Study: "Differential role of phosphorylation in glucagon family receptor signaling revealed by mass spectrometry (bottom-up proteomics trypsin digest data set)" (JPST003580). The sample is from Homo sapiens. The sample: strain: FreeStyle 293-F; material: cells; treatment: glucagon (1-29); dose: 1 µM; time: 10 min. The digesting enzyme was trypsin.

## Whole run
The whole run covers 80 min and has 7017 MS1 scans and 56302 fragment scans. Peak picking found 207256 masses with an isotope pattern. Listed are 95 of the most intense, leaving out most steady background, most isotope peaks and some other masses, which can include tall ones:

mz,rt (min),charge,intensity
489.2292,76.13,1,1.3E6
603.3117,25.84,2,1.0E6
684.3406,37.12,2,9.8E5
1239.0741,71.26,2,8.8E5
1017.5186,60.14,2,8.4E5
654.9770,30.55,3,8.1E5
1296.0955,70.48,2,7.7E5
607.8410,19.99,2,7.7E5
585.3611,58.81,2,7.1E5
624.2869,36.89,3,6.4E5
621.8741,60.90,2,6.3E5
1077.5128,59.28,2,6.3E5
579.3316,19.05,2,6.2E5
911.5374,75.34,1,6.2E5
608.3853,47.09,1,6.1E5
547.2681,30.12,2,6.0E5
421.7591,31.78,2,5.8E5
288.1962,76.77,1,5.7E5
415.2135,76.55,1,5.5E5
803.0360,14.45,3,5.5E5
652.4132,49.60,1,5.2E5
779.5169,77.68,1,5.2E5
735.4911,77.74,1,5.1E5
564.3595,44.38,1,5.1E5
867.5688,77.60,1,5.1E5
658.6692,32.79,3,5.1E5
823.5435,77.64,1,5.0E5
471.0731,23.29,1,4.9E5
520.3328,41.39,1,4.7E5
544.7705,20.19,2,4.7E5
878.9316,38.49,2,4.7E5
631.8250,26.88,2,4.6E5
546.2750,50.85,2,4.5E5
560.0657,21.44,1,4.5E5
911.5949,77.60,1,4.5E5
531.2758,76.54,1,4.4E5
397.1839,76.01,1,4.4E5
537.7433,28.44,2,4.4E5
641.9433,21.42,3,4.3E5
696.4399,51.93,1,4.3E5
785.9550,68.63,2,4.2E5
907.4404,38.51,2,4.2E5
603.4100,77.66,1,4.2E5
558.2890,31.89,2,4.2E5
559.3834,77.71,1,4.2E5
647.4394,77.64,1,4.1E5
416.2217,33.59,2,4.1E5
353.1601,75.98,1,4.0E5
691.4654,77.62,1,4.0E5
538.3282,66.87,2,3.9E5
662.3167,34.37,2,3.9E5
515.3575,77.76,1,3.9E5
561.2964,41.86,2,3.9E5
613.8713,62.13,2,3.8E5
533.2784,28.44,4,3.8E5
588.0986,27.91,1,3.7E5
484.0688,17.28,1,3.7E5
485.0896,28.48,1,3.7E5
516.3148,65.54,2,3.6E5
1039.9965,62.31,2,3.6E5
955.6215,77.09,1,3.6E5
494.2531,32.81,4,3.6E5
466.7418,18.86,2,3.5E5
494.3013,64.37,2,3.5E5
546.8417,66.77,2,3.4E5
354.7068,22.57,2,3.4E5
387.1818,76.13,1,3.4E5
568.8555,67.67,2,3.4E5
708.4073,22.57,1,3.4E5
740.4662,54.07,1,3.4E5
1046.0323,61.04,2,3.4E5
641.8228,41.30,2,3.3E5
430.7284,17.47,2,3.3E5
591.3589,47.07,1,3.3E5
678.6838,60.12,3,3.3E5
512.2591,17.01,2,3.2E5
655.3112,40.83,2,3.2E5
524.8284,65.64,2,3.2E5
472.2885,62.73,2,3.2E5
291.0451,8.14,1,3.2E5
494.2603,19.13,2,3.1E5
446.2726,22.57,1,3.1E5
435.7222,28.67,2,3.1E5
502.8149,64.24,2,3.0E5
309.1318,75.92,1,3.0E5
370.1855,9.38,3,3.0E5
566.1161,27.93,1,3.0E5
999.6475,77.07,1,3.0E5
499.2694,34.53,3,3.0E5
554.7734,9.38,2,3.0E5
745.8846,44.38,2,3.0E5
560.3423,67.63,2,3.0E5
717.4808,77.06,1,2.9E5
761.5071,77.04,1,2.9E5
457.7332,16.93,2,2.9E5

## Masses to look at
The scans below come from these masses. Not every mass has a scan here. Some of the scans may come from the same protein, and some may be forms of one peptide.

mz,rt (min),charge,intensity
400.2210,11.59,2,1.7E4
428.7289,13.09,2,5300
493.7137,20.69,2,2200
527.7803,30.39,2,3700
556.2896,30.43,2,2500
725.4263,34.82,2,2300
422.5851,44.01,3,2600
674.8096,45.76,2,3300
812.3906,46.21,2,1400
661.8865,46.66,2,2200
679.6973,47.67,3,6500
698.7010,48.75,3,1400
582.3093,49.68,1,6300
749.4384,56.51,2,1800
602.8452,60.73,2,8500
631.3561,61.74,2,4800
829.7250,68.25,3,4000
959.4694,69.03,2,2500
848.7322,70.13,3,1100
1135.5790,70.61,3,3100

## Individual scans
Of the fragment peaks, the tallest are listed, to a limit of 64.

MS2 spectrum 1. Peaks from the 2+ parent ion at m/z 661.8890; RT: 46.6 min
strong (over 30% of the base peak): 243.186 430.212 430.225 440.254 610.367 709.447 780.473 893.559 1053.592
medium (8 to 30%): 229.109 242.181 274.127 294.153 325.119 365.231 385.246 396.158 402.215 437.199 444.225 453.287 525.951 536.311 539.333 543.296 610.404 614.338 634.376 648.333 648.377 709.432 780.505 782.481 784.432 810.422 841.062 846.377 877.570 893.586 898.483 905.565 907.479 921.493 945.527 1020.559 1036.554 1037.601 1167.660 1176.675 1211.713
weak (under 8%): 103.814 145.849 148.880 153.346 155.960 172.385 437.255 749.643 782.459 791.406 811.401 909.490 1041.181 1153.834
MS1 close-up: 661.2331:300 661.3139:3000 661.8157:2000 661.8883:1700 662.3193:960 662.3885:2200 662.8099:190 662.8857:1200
Fragment assignments: 440.254 y4, 539.333 y5, 610.367 y6, 709.432 y7, 780.473 y8, 893.559 y9, 1053.592 y10, 430.212 b3, 543.296 b4, 614.338 b5, 784.432 b7, 1176.675 b11, 365.231 y3-H2O, 1036.554 y10-NH3, 402.215 a3, 444.225 internal C[Carbamidomethyl]LAV
Match: [Carbamidomethyl]-VLC[Carbamidomethyl]LAVAVGHVK (prob. 70%)

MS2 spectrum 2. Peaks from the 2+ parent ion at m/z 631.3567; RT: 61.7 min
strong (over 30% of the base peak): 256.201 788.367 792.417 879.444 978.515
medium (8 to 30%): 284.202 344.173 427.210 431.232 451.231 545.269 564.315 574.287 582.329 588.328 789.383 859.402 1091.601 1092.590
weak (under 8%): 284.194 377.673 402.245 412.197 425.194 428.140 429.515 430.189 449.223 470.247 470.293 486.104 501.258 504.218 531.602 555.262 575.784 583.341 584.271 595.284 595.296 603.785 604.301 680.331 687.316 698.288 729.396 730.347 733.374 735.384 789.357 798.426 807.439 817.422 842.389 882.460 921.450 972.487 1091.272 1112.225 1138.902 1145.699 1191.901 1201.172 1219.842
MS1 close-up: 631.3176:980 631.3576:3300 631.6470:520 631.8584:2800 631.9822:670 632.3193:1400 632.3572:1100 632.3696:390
Fragment assignments: 402.245 y4, 588.328 y5, 735.384 y6, 792.417 y7, 879.444 y8, 978.515 y9, 1091.601 y10, 284.194 b2, 470.293 b4, 256.201 a2
Match: [Carbamidomethyl]-LLVSGFWGVAR (prob. 85%)

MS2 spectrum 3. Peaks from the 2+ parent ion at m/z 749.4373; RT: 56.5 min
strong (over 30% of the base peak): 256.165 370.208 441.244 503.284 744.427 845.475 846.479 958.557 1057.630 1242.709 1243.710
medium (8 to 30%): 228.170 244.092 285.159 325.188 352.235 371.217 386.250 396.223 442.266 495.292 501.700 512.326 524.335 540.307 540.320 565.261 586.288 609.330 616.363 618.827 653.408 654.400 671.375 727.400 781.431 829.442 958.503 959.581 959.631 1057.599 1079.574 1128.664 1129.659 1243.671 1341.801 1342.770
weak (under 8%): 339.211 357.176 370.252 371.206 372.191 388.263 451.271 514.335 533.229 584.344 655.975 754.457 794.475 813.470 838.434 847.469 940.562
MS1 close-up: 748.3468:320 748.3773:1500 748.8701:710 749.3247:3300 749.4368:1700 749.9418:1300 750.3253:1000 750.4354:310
Fragment assignments: 503.284 y4, 616.363 y5, 744.427 y6, 845.475 y7, 958.557 y8, 1057.630 y9, 1128.664 y10, 1242.709 y11, 256.165 b2, 370.208 b3, 441.244 b4, 540.320 b5, 653.408 b6, 754.457 b7, 727.400 y6-NH3, 940.562 y8-H2O, 228.170 a2, 244.092 internal DQ, 285.159 internal VNA, 357.176 internal QID, 442.266 internal VLTQ, 1129.659 y10 M+1, 1243.710 y11 M+1
Match: [Carbamidomethyl]-VVNAVLTQIDQIK (prob. 75%)

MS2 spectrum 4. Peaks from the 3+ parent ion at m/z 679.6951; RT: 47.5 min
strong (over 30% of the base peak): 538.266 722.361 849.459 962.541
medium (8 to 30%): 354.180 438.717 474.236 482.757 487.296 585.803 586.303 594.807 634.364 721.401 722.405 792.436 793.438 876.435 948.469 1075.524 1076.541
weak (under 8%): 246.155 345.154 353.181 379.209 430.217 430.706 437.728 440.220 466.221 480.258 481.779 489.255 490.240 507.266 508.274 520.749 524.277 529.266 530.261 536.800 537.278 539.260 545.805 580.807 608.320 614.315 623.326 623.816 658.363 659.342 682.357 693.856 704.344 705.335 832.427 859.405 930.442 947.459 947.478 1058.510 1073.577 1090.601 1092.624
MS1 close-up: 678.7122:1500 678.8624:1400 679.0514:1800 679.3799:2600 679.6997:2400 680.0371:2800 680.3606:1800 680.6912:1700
Fragment assignments: 246.155 y2, 487.296 y4, 634.364 y5, 721.401 y6, 792.436 y7, 849.459 y8, 962.541 y9, 481.779 y9(2+), 1090.601 y10, 545.805 y10(2+), 658.363 y13(2+), 379.209 b3, 507.266 b5, 608.320 b6, 722.361 b8, 876.435 b10, 438.717 b10(2+), 947.478 b11, 474.236 b11(2+), 1075.524 b12, 538.266 b12(2+), 594.807 b13(2+), 623.326 b14(2+), 832.427 b18(2+), 1073.577 y10-NH3, 536.800 y10-H2O(2+), 489.255 b5-H2O, 490.240 b5-NH3, 704.344 b8-H2O, 705.335 b8-NH3, 859.405 b10-NH3, 930.442 b11-NH3, 1058.510 b12-NH3, 529.266 b12-H2O(2+), 585.803 b13-H2O(2+), 586.303 b13-NH3(2+), 614.315 b14-H2O(2+), 354.180 internal PGAQ
Match: QHLGATGGPGAQLGASFLQAR (prob. 99%)

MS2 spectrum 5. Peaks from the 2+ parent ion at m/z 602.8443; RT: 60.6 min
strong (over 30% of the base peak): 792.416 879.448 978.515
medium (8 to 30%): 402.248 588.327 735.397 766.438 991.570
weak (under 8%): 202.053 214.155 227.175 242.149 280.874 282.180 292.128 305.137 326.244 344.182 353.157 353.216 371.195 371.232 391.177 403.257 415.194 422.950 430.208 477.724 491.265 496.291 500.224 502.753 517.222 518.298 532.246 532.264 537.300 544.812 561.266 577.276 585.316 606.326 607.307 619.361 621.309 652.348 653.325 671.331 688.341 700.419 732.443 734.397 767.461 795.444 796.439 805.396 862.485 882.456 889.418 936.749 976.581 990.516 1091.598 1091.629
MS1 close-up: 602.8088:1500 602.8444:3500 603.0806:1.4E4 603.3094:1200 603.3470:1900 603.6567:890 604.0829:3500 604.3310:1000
Against scan 2, the neutral mass is about 57.02 Da lighter. The peaks in common include scan 2's y4, y5, y6, y7, y8, y9 and y10. Shifted by that mass: that scan's b2 to 227.175.
Fragment assignments: 402.248 y4, 588.327 y5, 735.397 y6, 792.416 y7, 879.448 y8, 978.515 y9, 1091.598 y10, 227.175 b2, 326.244 b3, 537.300 y10-H2O(2+), 292.128 internal SGF, 391.177 internal GFW
Match: LLVSGFWGVAR (prob. 99%)

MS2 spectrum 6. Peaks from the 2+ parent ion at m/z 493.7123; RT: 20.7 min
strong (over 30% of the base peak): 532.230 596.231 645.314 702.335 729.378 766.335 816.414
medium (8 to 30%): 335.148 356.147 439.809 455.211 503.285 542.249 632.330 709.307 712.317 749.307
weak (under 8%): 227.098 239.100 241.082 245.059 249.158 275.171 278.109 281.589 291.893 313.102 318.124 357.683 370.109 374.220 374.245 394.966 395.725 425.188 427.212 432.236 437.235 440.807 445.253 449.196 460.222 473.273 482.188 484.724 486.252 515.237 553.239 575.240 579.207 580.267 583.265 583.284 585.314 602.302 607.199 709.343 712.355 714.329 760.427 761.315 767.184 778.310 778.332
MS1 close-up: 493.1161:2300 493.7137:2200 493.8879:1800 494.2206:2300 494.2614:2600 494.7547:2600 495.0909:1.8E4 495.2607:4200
Fragment assignments: 335.148 y2, 482.188 y3, 596.231 y4, 709.307 y5, 766.335 y6, 278.109 b2, 318.124 y2-NH3, 532.230 y4-CH4SO, 579.207 y4-NH3, 645.314 y5-CH4SO, 702.335 y6-CH4SO, 749.307 y6-NH3
Match: [Carbamidomethyl]-YGLNM[Oxidation]C[Carbamidomethyl]R (prob. 85%)

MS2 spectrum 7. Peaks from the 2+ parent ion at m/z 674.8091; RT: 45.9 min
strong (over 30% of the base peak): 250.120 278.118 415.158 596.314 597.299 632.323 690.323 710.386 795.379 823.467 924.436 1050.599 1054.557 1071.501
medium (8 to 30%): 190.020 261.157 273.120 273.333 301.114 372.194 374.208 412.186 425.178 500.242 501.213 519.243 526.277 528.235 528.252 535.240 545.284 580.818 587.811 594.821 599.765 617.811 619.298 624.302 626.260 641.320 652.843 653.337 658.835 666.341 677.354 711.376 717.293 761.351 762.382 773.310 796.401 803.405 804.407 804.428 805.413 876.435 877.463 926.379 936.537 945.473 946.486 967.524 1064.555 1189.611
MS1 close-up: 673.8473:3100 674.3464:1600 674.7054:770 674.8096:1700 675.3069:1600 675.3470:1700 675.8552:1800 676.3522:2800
Fragment assignments: 261.157 y2, 519.243 y4, 632.323 y5, 795.379 y6, 924.436 y7, 1071.501 y8, 278.118 b2, 425.178 b3, 717.293 b5, 372.194 y3-H2O, 250.120 a2, 535.240 internal EYIE
Match: [Carbamidomethyl]-GYFEYIEENK (prob. 65%)

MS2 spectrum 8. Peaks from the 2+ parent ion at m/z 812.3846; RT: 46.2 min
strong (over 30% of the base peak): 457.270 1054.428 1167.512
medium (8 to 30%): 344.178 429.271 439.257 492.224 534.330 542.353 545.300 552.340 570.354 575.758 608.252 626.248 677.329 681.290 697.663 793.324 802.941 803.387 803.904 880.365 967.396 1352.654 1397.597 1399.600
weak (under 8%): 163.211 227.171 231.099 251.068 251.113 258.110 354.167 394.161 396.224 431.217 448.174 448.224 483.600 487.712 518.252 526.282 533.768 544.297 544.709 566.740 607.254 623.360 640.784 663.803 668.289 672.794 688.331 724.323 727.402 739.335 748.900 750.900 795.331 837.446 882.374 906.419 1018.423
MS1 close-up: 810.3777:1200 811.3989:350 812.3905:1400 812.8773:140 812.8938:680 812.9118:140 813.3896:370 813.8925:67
Fragment assignments: 492.224 y4, 607.254 y5, 793.324 y6, 880.365 y7, 967.396 y8, 1054.428 y9, 1167.512 y10, 1397.597 y12, 227.171 b2, 457.270 b4, 570.354 b5, 439.257 b4-H2O, 552.340 b5-H2O, 429.271 a4, 542.353 a5, 803.387 p-H2O(2+), 231.099 internal TE, 431.217 internal TEIS
Match: LLTEISSSWDGC[Carbamidomethyl]QK (prob. 99%)

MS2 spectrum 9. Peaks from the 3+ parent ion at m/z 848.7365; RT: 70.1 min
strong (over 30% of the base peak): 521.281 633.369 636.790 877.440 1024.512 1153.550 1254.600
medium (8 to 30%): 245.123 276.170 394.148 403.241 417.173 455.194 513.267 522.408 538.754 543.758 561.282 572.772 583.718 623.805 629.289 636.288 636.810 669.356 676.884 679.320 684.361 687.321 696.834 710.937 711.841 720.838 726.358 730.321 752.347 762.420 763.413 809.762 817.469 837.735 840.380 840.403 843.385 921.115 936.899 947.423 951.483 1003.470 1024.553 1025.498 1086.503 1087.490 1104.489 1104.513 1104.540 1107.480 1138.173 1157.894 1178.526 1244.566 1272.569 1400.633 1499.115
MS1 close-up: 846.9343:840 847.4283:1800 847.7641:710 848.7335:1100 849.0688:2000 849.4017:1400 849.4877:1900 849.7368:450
Fragment assignments: 276.170 y2, 633.369 y5, 762.420 y6, 877.440 y7, 1024.512 y8, 1153.550 y9, 1254.600 y10, 720.838 y11(2+), 521.281 b4, 840.403 b7, 1003.470 b8, 1104.513 b9, 711.841 y11-H2O(2+), 1086.503 b9-H2O, 1087.490 b9-NH3, 543.758 b9-H2O(2+), 1272.569 b10-H2O, 636.790 b10-H2O(2+), 687.321 b11-H2O(2+), 947.423 b15-H2O(2+)
Match: H[Carbamidomethyl]NIVFGDYTWTEFDEPFLTR (prob. 45%) or [Carbamidomethyl]-HNIVFGDYTWTEFDEPFLTR (prob. 15%)

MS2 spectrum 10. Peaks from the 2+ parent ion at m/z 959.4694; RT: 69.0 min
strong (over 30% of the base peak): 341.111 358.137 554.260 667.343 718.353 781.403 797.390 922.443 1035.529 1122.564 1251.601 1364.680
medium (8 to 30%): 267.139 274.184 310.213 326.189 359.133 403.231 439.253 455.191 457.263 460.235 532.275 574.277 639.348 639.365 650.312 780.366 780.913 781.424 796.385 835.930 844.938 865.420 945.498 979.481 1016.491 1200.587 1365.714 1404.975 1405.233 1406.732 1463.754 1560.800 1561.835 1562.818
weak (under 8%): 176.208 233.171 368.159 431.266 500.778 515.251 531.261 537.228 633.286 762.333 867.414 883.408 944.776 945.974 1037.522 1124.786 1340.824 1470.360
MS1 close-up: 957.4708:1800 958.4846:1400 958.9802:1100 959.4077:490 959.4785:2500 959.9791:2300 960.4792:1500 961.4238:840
Fragment assignments: 274.184 y2, 403.231 y3, 532.275 y4, 718.353 y5, 865.420 y6, 922.443 y7, 1035.529 y8, 1122.564 y9, 1251.601 y10, 1364.680 y11, 1463.754 y12, 1560.800 y13, 780.913 y13(2+), 844.938 y14(2+), 358.137 b3, 455.191 b4, 554.260 b5, 667.343 b6, 796.385 b7, 883.408 b8, 1200.587 b11, 515.251 y4-NH3, 835.930 y14-H2O(2+), 341.111 b3-NH3, 537.228 b5-NH3, 650.312 b6-NH3, 979.481 b9-NH3, 639.348 a6, 310.213 internal PVL, 439.253 internal PVLE
Match: DNQPVLESLGFWEEVR (prob. 99%)

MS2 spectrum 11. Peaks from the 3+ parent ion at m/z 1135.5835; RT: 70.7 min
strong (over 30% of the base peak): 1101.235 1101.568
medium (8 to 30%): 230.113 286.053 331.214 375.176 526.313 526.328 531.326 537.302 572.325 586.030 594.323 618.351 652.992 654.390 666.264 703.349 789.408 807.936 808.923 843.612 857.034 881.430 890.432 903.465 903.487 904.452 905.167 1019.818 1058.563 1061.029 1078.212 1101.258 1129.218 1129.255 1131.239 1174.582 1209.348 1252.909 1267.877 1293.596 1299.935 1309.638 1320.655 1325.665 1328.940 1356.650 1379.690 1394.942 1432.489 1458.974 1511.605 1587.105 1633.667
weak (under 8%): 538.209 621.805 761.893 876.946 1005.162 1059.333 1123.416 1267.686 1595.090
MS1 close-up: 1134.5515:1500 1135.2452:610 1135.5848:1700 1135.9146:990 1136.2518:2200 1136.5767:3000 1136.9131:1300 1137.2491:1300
Fragment assignments: 331.214 y3, 531.326 y5, 618.351 y6, 789.408 y8, 904.452 y9, 1320.655 y13, 1061.029 y21(2+), 1174.582 y23(2+), 1101.568 y22-H2O(2+), 1267.686 b12-NH3
Match: ILASWTNSAIQVLESSSPSLTDSLN[Deamidated]GNSSIVGR (prob. 20%) or ILASWTN[Deamidated]SAIQVLESSSPSLTDSLNGNSSIVGR (prob. 15%)

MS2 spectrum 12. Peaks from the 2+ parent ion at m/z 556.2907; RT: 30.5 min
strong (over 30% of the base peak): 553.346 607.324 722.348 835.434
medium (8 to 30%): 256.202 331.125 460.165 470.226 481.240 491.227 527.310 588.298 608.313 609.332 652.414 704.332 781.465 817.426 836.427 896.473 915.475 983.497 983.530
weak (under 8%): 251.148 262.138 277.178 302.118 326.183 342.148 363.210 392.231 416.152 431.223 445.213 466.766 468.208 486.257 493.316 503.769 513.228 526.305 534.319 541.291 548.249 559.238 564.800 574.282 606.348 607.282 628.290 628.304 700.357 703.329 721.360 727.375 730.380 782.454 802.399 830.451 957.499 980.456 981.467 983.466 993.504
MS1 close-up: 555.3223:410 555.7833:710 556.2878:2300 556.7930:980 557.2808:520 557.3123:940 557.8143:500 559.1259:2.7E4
Fragment assignments: 553.346 y5, 277.178 y5(2+), 652.414 y6, 781.465 y7, 896.473 y8, 983.530 y9, 331.125 b3, 460.165 b4, 559.238 b5, 326.183 y3-NH3
Match: [Carbamidomethyl]-ASDEVPLAPR (prob. 85%)

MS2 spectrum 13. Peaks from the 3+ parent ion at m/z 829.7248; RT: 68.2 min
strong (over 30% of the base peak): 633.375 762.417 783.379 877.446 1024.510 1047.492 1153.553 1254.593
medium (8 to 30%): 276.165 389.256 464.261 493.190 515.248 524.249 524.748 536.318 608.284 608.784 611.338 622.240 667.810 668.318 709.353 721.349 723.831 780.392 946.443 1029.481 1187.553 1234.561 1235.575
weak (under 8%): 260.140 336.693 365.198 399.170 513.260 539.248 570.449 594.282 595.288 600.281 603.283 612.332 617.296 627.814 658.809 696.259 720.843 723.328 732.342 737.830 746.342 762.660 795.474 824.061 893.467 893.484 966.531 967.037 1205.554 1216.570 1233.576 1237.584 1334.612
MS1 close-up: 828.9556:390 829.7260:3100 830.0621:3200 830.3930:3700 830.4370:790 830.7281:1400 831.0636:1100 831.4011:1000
Fragment assignments: 276.165 y2, 389.256 y3, 536.318 y4, 633.375 y5, 762.417 y6, 877.446 y7, 1024.510 y8, 1153.553 y9, 1254.593 y10, 627.814 y10(2+), 720.843 y11(2+), 365.198 b3, 464.261 b4, 611.338 b5, 783.379 b7, 946.443 b8, 1047.492 b9, 524.249 b9(2+), 1233.576 b10, 617.296 b10(2+), 1334.612 b11, 667.810 b11(2+), 732.342 b12(2+), 1237.584 y10-NH3, 1029.481 b9-H2O, 515.248 b9-H2O(2+), 608.284 b10-H2O(2+), 608.784 b10-NH3(2+), 658.809 b11-H2O(2+), 723.328 b12-H2O(2+), 723.831 b12-NH3(2+), 824.061 p-NH3(3+), 493.190 internal TEFD, 524.748 b9(2+) M+1, 668.318 b11(2+) M+1, 721.349 y11(2+) M+1
Match: HNIVFGDYTWTEFDEPFLTR (prob. 99%)

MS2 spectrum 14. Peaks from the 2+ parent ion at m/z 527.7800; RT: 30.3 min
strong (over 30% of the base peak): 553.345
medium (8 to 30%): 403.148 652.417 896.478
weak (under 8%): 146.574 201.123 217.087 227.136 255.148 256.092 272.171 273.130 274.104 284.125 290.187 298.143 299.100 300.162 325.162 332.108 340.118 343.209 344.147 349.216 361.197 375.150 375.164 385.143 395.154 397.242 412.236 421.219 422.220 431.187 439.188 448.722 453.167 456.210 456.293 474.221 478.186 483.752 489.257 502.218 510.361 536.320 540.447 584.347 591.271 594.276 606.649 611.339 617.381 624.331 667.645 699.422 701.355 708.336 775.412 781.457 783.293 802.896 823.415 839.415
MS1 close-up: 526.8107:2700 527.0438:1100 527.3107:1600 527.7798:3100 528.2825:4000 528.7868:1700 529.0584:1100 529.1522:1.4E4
Relative to scan 12, this peptide measures about 57.02 Da lighter. The peaks in common include scan 12's y5, y6, y7 and y8. Shifted by that mass: scan 12's b3 to 274.104, b4 to 403.148, b5 to 502.218.
Fragment assignments: 272.171 y2, 343.209 y3, 456.293 y4, 553.345 y5, 652.417 y6, 781.457 y7, 896.478 y8, 274.104 b3, 403.148 b4, 502.218 b5, 255.148 y2-NH3, 536.320 y5-NH3, 483.752 y9-NH3(2+), 256.092 b3-H2O, 375.150 a4, 474.221 a5, 332.108 internal SDE, 344.147 internal DEV
Match: ASDEVPLAPR (prob. 99%)

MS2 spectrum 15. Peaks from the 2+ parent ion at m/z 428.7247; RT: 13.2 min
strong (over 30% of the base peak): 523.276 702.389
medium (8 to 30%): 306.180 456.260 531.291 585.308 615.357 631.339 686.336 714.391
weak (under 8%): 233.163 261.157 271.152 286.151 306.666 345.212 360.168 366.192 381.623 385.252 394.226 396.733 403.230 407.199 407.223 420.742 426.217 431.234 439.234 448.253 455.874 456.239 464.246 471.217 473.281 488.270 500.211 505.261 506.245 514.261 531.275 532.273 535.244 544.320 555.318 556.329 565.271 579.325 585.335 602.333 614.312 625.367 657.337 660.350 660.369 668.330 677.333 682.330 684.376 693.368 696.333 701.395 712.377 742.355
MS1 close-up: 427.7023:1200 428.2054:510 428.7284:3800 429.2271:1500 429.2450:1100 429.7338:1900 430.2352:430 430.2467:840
Fragment assignments: 426.217 y4, 523.276 y5, 686.336 y6, 431.234 b3, 682.330 b6, 506.245 y5-NH3, 306.180 a2, 403.230 a3
Match: [Carbamidomethyl]-IYPGHGR (prob. 85%)

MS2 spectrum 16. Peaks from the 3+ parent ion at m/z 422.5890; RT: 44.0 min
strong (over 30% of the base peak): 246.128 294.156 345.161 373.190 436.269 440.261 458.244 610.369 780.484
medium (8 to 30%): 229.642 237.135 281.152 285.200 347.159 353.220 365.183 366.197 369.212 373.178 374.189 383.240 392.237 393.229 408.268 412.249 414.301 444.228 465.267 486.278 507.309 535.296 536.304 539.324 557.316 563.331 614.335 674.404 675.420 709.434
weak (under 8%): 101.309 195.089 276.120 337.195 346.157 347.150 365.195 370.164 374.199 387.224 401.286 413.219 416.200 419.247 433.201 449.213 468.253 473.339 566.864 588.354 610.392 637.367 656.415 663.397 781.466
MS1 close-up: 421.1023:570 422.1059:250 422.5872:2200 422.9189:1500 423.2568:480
Fragment assignments: 383.240 y3, 440.261 y4, 539.324 y5, 610.369 y6, 709.434 y7, 780.484 y8, 373.190 b3, 486.278 b4, 557.316 b5, 294.156 internal VGH, 345.161 internal C[Carbamidomethyl]LA, 365.195 internal AVGH, 444.228 internal C[Carbamidomethyl]LAV, 458.244 internal LC[Carbamidomethyl]LA
Match: VLC[Carbamidomethyl]LAVAVGHVK (prob. 90%)

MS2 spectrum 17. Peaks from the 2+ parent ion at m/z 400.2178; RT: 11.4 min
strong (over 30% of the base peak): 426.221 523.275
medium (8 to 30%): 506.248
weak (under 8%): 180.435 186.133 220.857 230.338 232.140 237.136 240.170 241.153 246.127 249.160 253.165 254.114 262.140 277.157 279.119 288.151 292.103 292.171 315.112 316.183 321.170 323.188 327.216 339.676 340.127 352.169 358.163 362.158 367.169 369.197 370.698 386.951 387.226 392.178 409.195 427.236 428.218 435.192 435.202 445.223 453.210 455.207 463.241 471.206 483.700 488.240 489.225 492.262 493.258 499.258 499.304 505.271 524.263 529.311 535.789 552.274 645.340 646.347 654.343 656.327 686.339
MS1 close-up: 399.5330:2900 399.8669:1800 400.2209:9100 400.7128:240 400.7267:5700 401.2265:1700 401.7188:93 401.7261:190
Against scan 15, the neutral mass is about 57.01 Da lighter. Recurring here: that scan's y4, y5 and y6.
Fragment assignments: 232.140 y2, 369.197 y3, 426.221 y4, 523.275 y5, 262.140 y5(2+), 686.339 y6, 277.157 b2, 352.169 y3-NH3, 409.195 y4-NH3, 506.248 y5-NH3, 249.160 a2, 455.207 internal YPGH
Match: IYPGHGR (prob. 99%)

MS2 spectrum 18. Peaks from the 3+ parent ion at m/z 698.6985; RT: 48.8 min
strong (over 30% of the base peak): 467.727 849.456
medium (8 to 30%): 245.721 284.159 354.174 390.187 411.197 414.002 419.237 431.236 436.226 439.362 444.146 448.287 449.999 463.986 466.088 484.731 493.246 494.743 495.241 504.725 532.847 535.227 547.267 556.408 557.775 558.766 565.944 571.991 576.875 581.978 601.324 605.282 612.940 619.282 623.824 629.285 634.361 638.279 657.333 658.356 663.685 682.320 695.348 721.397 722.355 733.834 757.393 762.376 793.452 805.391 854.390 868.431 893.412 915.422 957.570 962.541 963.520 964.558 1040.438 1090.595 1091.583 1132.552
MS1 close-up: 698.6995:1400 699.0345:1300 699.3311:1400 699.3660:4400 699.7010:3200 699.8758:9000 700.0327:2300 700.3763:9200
Fragment assignments: 634.361 y5, 721.397 y6, 849.456 y8, 962.541 y9, 1090.595 y10, 658.356 y13(2+), 436.226 b3, 493.246 b4, 722.355 b7, 390.187 b8(2+), 1132.552 b12, 601.324 y12-NH3(2+), 757.393 y16-NH3(2+), 547.267 b5-NH3, 557.775 b12-H2O(2+), 354.174 internal PGAQ
Match: [Carbamidomethyl]-QHLGATGGPGAQLGASFLQAR (prob. 35%)

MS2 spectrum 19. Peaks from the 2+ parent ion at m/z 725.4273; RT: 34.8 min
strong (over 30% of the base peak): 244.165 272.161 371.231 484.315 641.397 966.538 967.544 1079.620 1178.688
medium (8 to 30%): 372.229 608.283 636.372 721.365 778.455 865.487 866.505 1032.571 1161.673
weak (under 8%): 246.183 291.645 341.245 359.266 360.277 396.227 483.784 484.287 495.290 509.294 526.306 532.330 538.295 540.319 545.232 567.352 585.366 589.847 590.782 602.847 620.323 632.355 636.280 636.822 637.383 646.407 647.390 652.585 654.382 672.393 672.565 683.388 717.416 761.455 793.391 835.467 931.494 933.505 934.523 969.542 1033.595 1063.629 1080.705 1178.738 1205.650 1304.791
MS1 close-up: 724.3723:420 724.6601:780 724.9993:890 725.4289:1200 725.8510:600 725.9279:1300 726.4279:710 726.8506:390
Fragment assignments: 246.183 y2, 359.266 y3, 641.397 y6, 778.455 y7, 865.487 y8, 966.538 y9, 1079.620 y10, 540.319 y10(2+), 1178.688 y11, 589.847 y11(2+), 272.161 b2, 371.231 b3, 484.315 b4, 585.366 b5, 672.393 b6, 602.847 b11(2+), 1161.673 y11-NH3, 637.383 y12-H2O(2+), 567.352 b5-H2O, 654.382 b6-H2O, 396.227 b7-H2O(2+), 244.165 a2, 495.290 internal PGQIV, 967.544 y9 M+1
Match: [Carbamidomethyl]-TIVITSHPGQIVK (prob. 70%)

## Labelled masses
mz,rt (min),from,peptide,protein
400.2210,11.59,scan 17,IYPGHGR,RPL24
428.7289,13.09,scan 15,[Carbamidomethyl]-IYPGHGR,RPL24
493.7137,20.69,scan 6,[Carbamidomethyl]-YGLNM[Oxidation]C[Carbamidomethyl]R,RPS29
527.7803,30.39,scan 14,ASDEVPLAPR,SLC35B2
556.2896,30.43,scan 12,[Carbamidomethyl]-ASDEVPLAPR,SLC35B2
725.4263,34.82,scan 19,[Carbamidomethyl]-TIVITSHPGQIVK (uncertain),"DNAJA1, if the peptide is right"
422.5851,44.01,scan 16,VLC[Carbamidomethyl]LAVAVGHVK,RPL10A
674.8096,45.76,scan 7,[Carbamidomethyl]-GYFEYIEENK (uncertain),"HNRNPU, if the peptide is right"
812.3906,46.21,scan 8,LLTEISSSWDGC[Carbamidomethyl]QK,MDN1
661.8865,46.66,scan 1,[Carbamidomethyl]-VLC[Carbamidomethyl]LAVAVGHVK (uncertain),"RPL10A, if the peptide is right"
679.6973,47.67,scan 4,QHLGATGGPGAQLGASFLQAR,CLN6
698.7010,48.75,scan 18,[Carbamidomethyl]-QHLGATGGPGAQLGASFLQAR (only a guess),"CLN6, if the peptide is right"
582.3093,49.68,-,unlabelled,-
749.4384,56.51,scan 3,[Carbamidomethyl]-VVNAVLTQIDQIK (uncertain),"TRIP13, if the peptide is right"
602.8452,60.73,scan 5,LLVSGFWGVAR,DHCR7
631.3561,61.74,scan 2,[Carbamidomethyl]-LLVSGFWGVAR,DHCR7
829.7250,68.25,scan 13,HNIVFGDYTWTEFDEPFLTR,TRIP13
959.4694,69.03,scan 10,DNQPVLESLGFWEEVR,THADA
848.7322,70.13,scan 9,H[Carbamidomethyl]NIVFGDYTWTEFDEPFLTR (only a guess),"TRIP13, if the peptide is right"
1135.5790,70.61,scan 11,ILASWTNSAIQVLESSSPSLTDSLN[Deamidated]GNSSIVGR (only a guess),"THADA, if the peptide is right"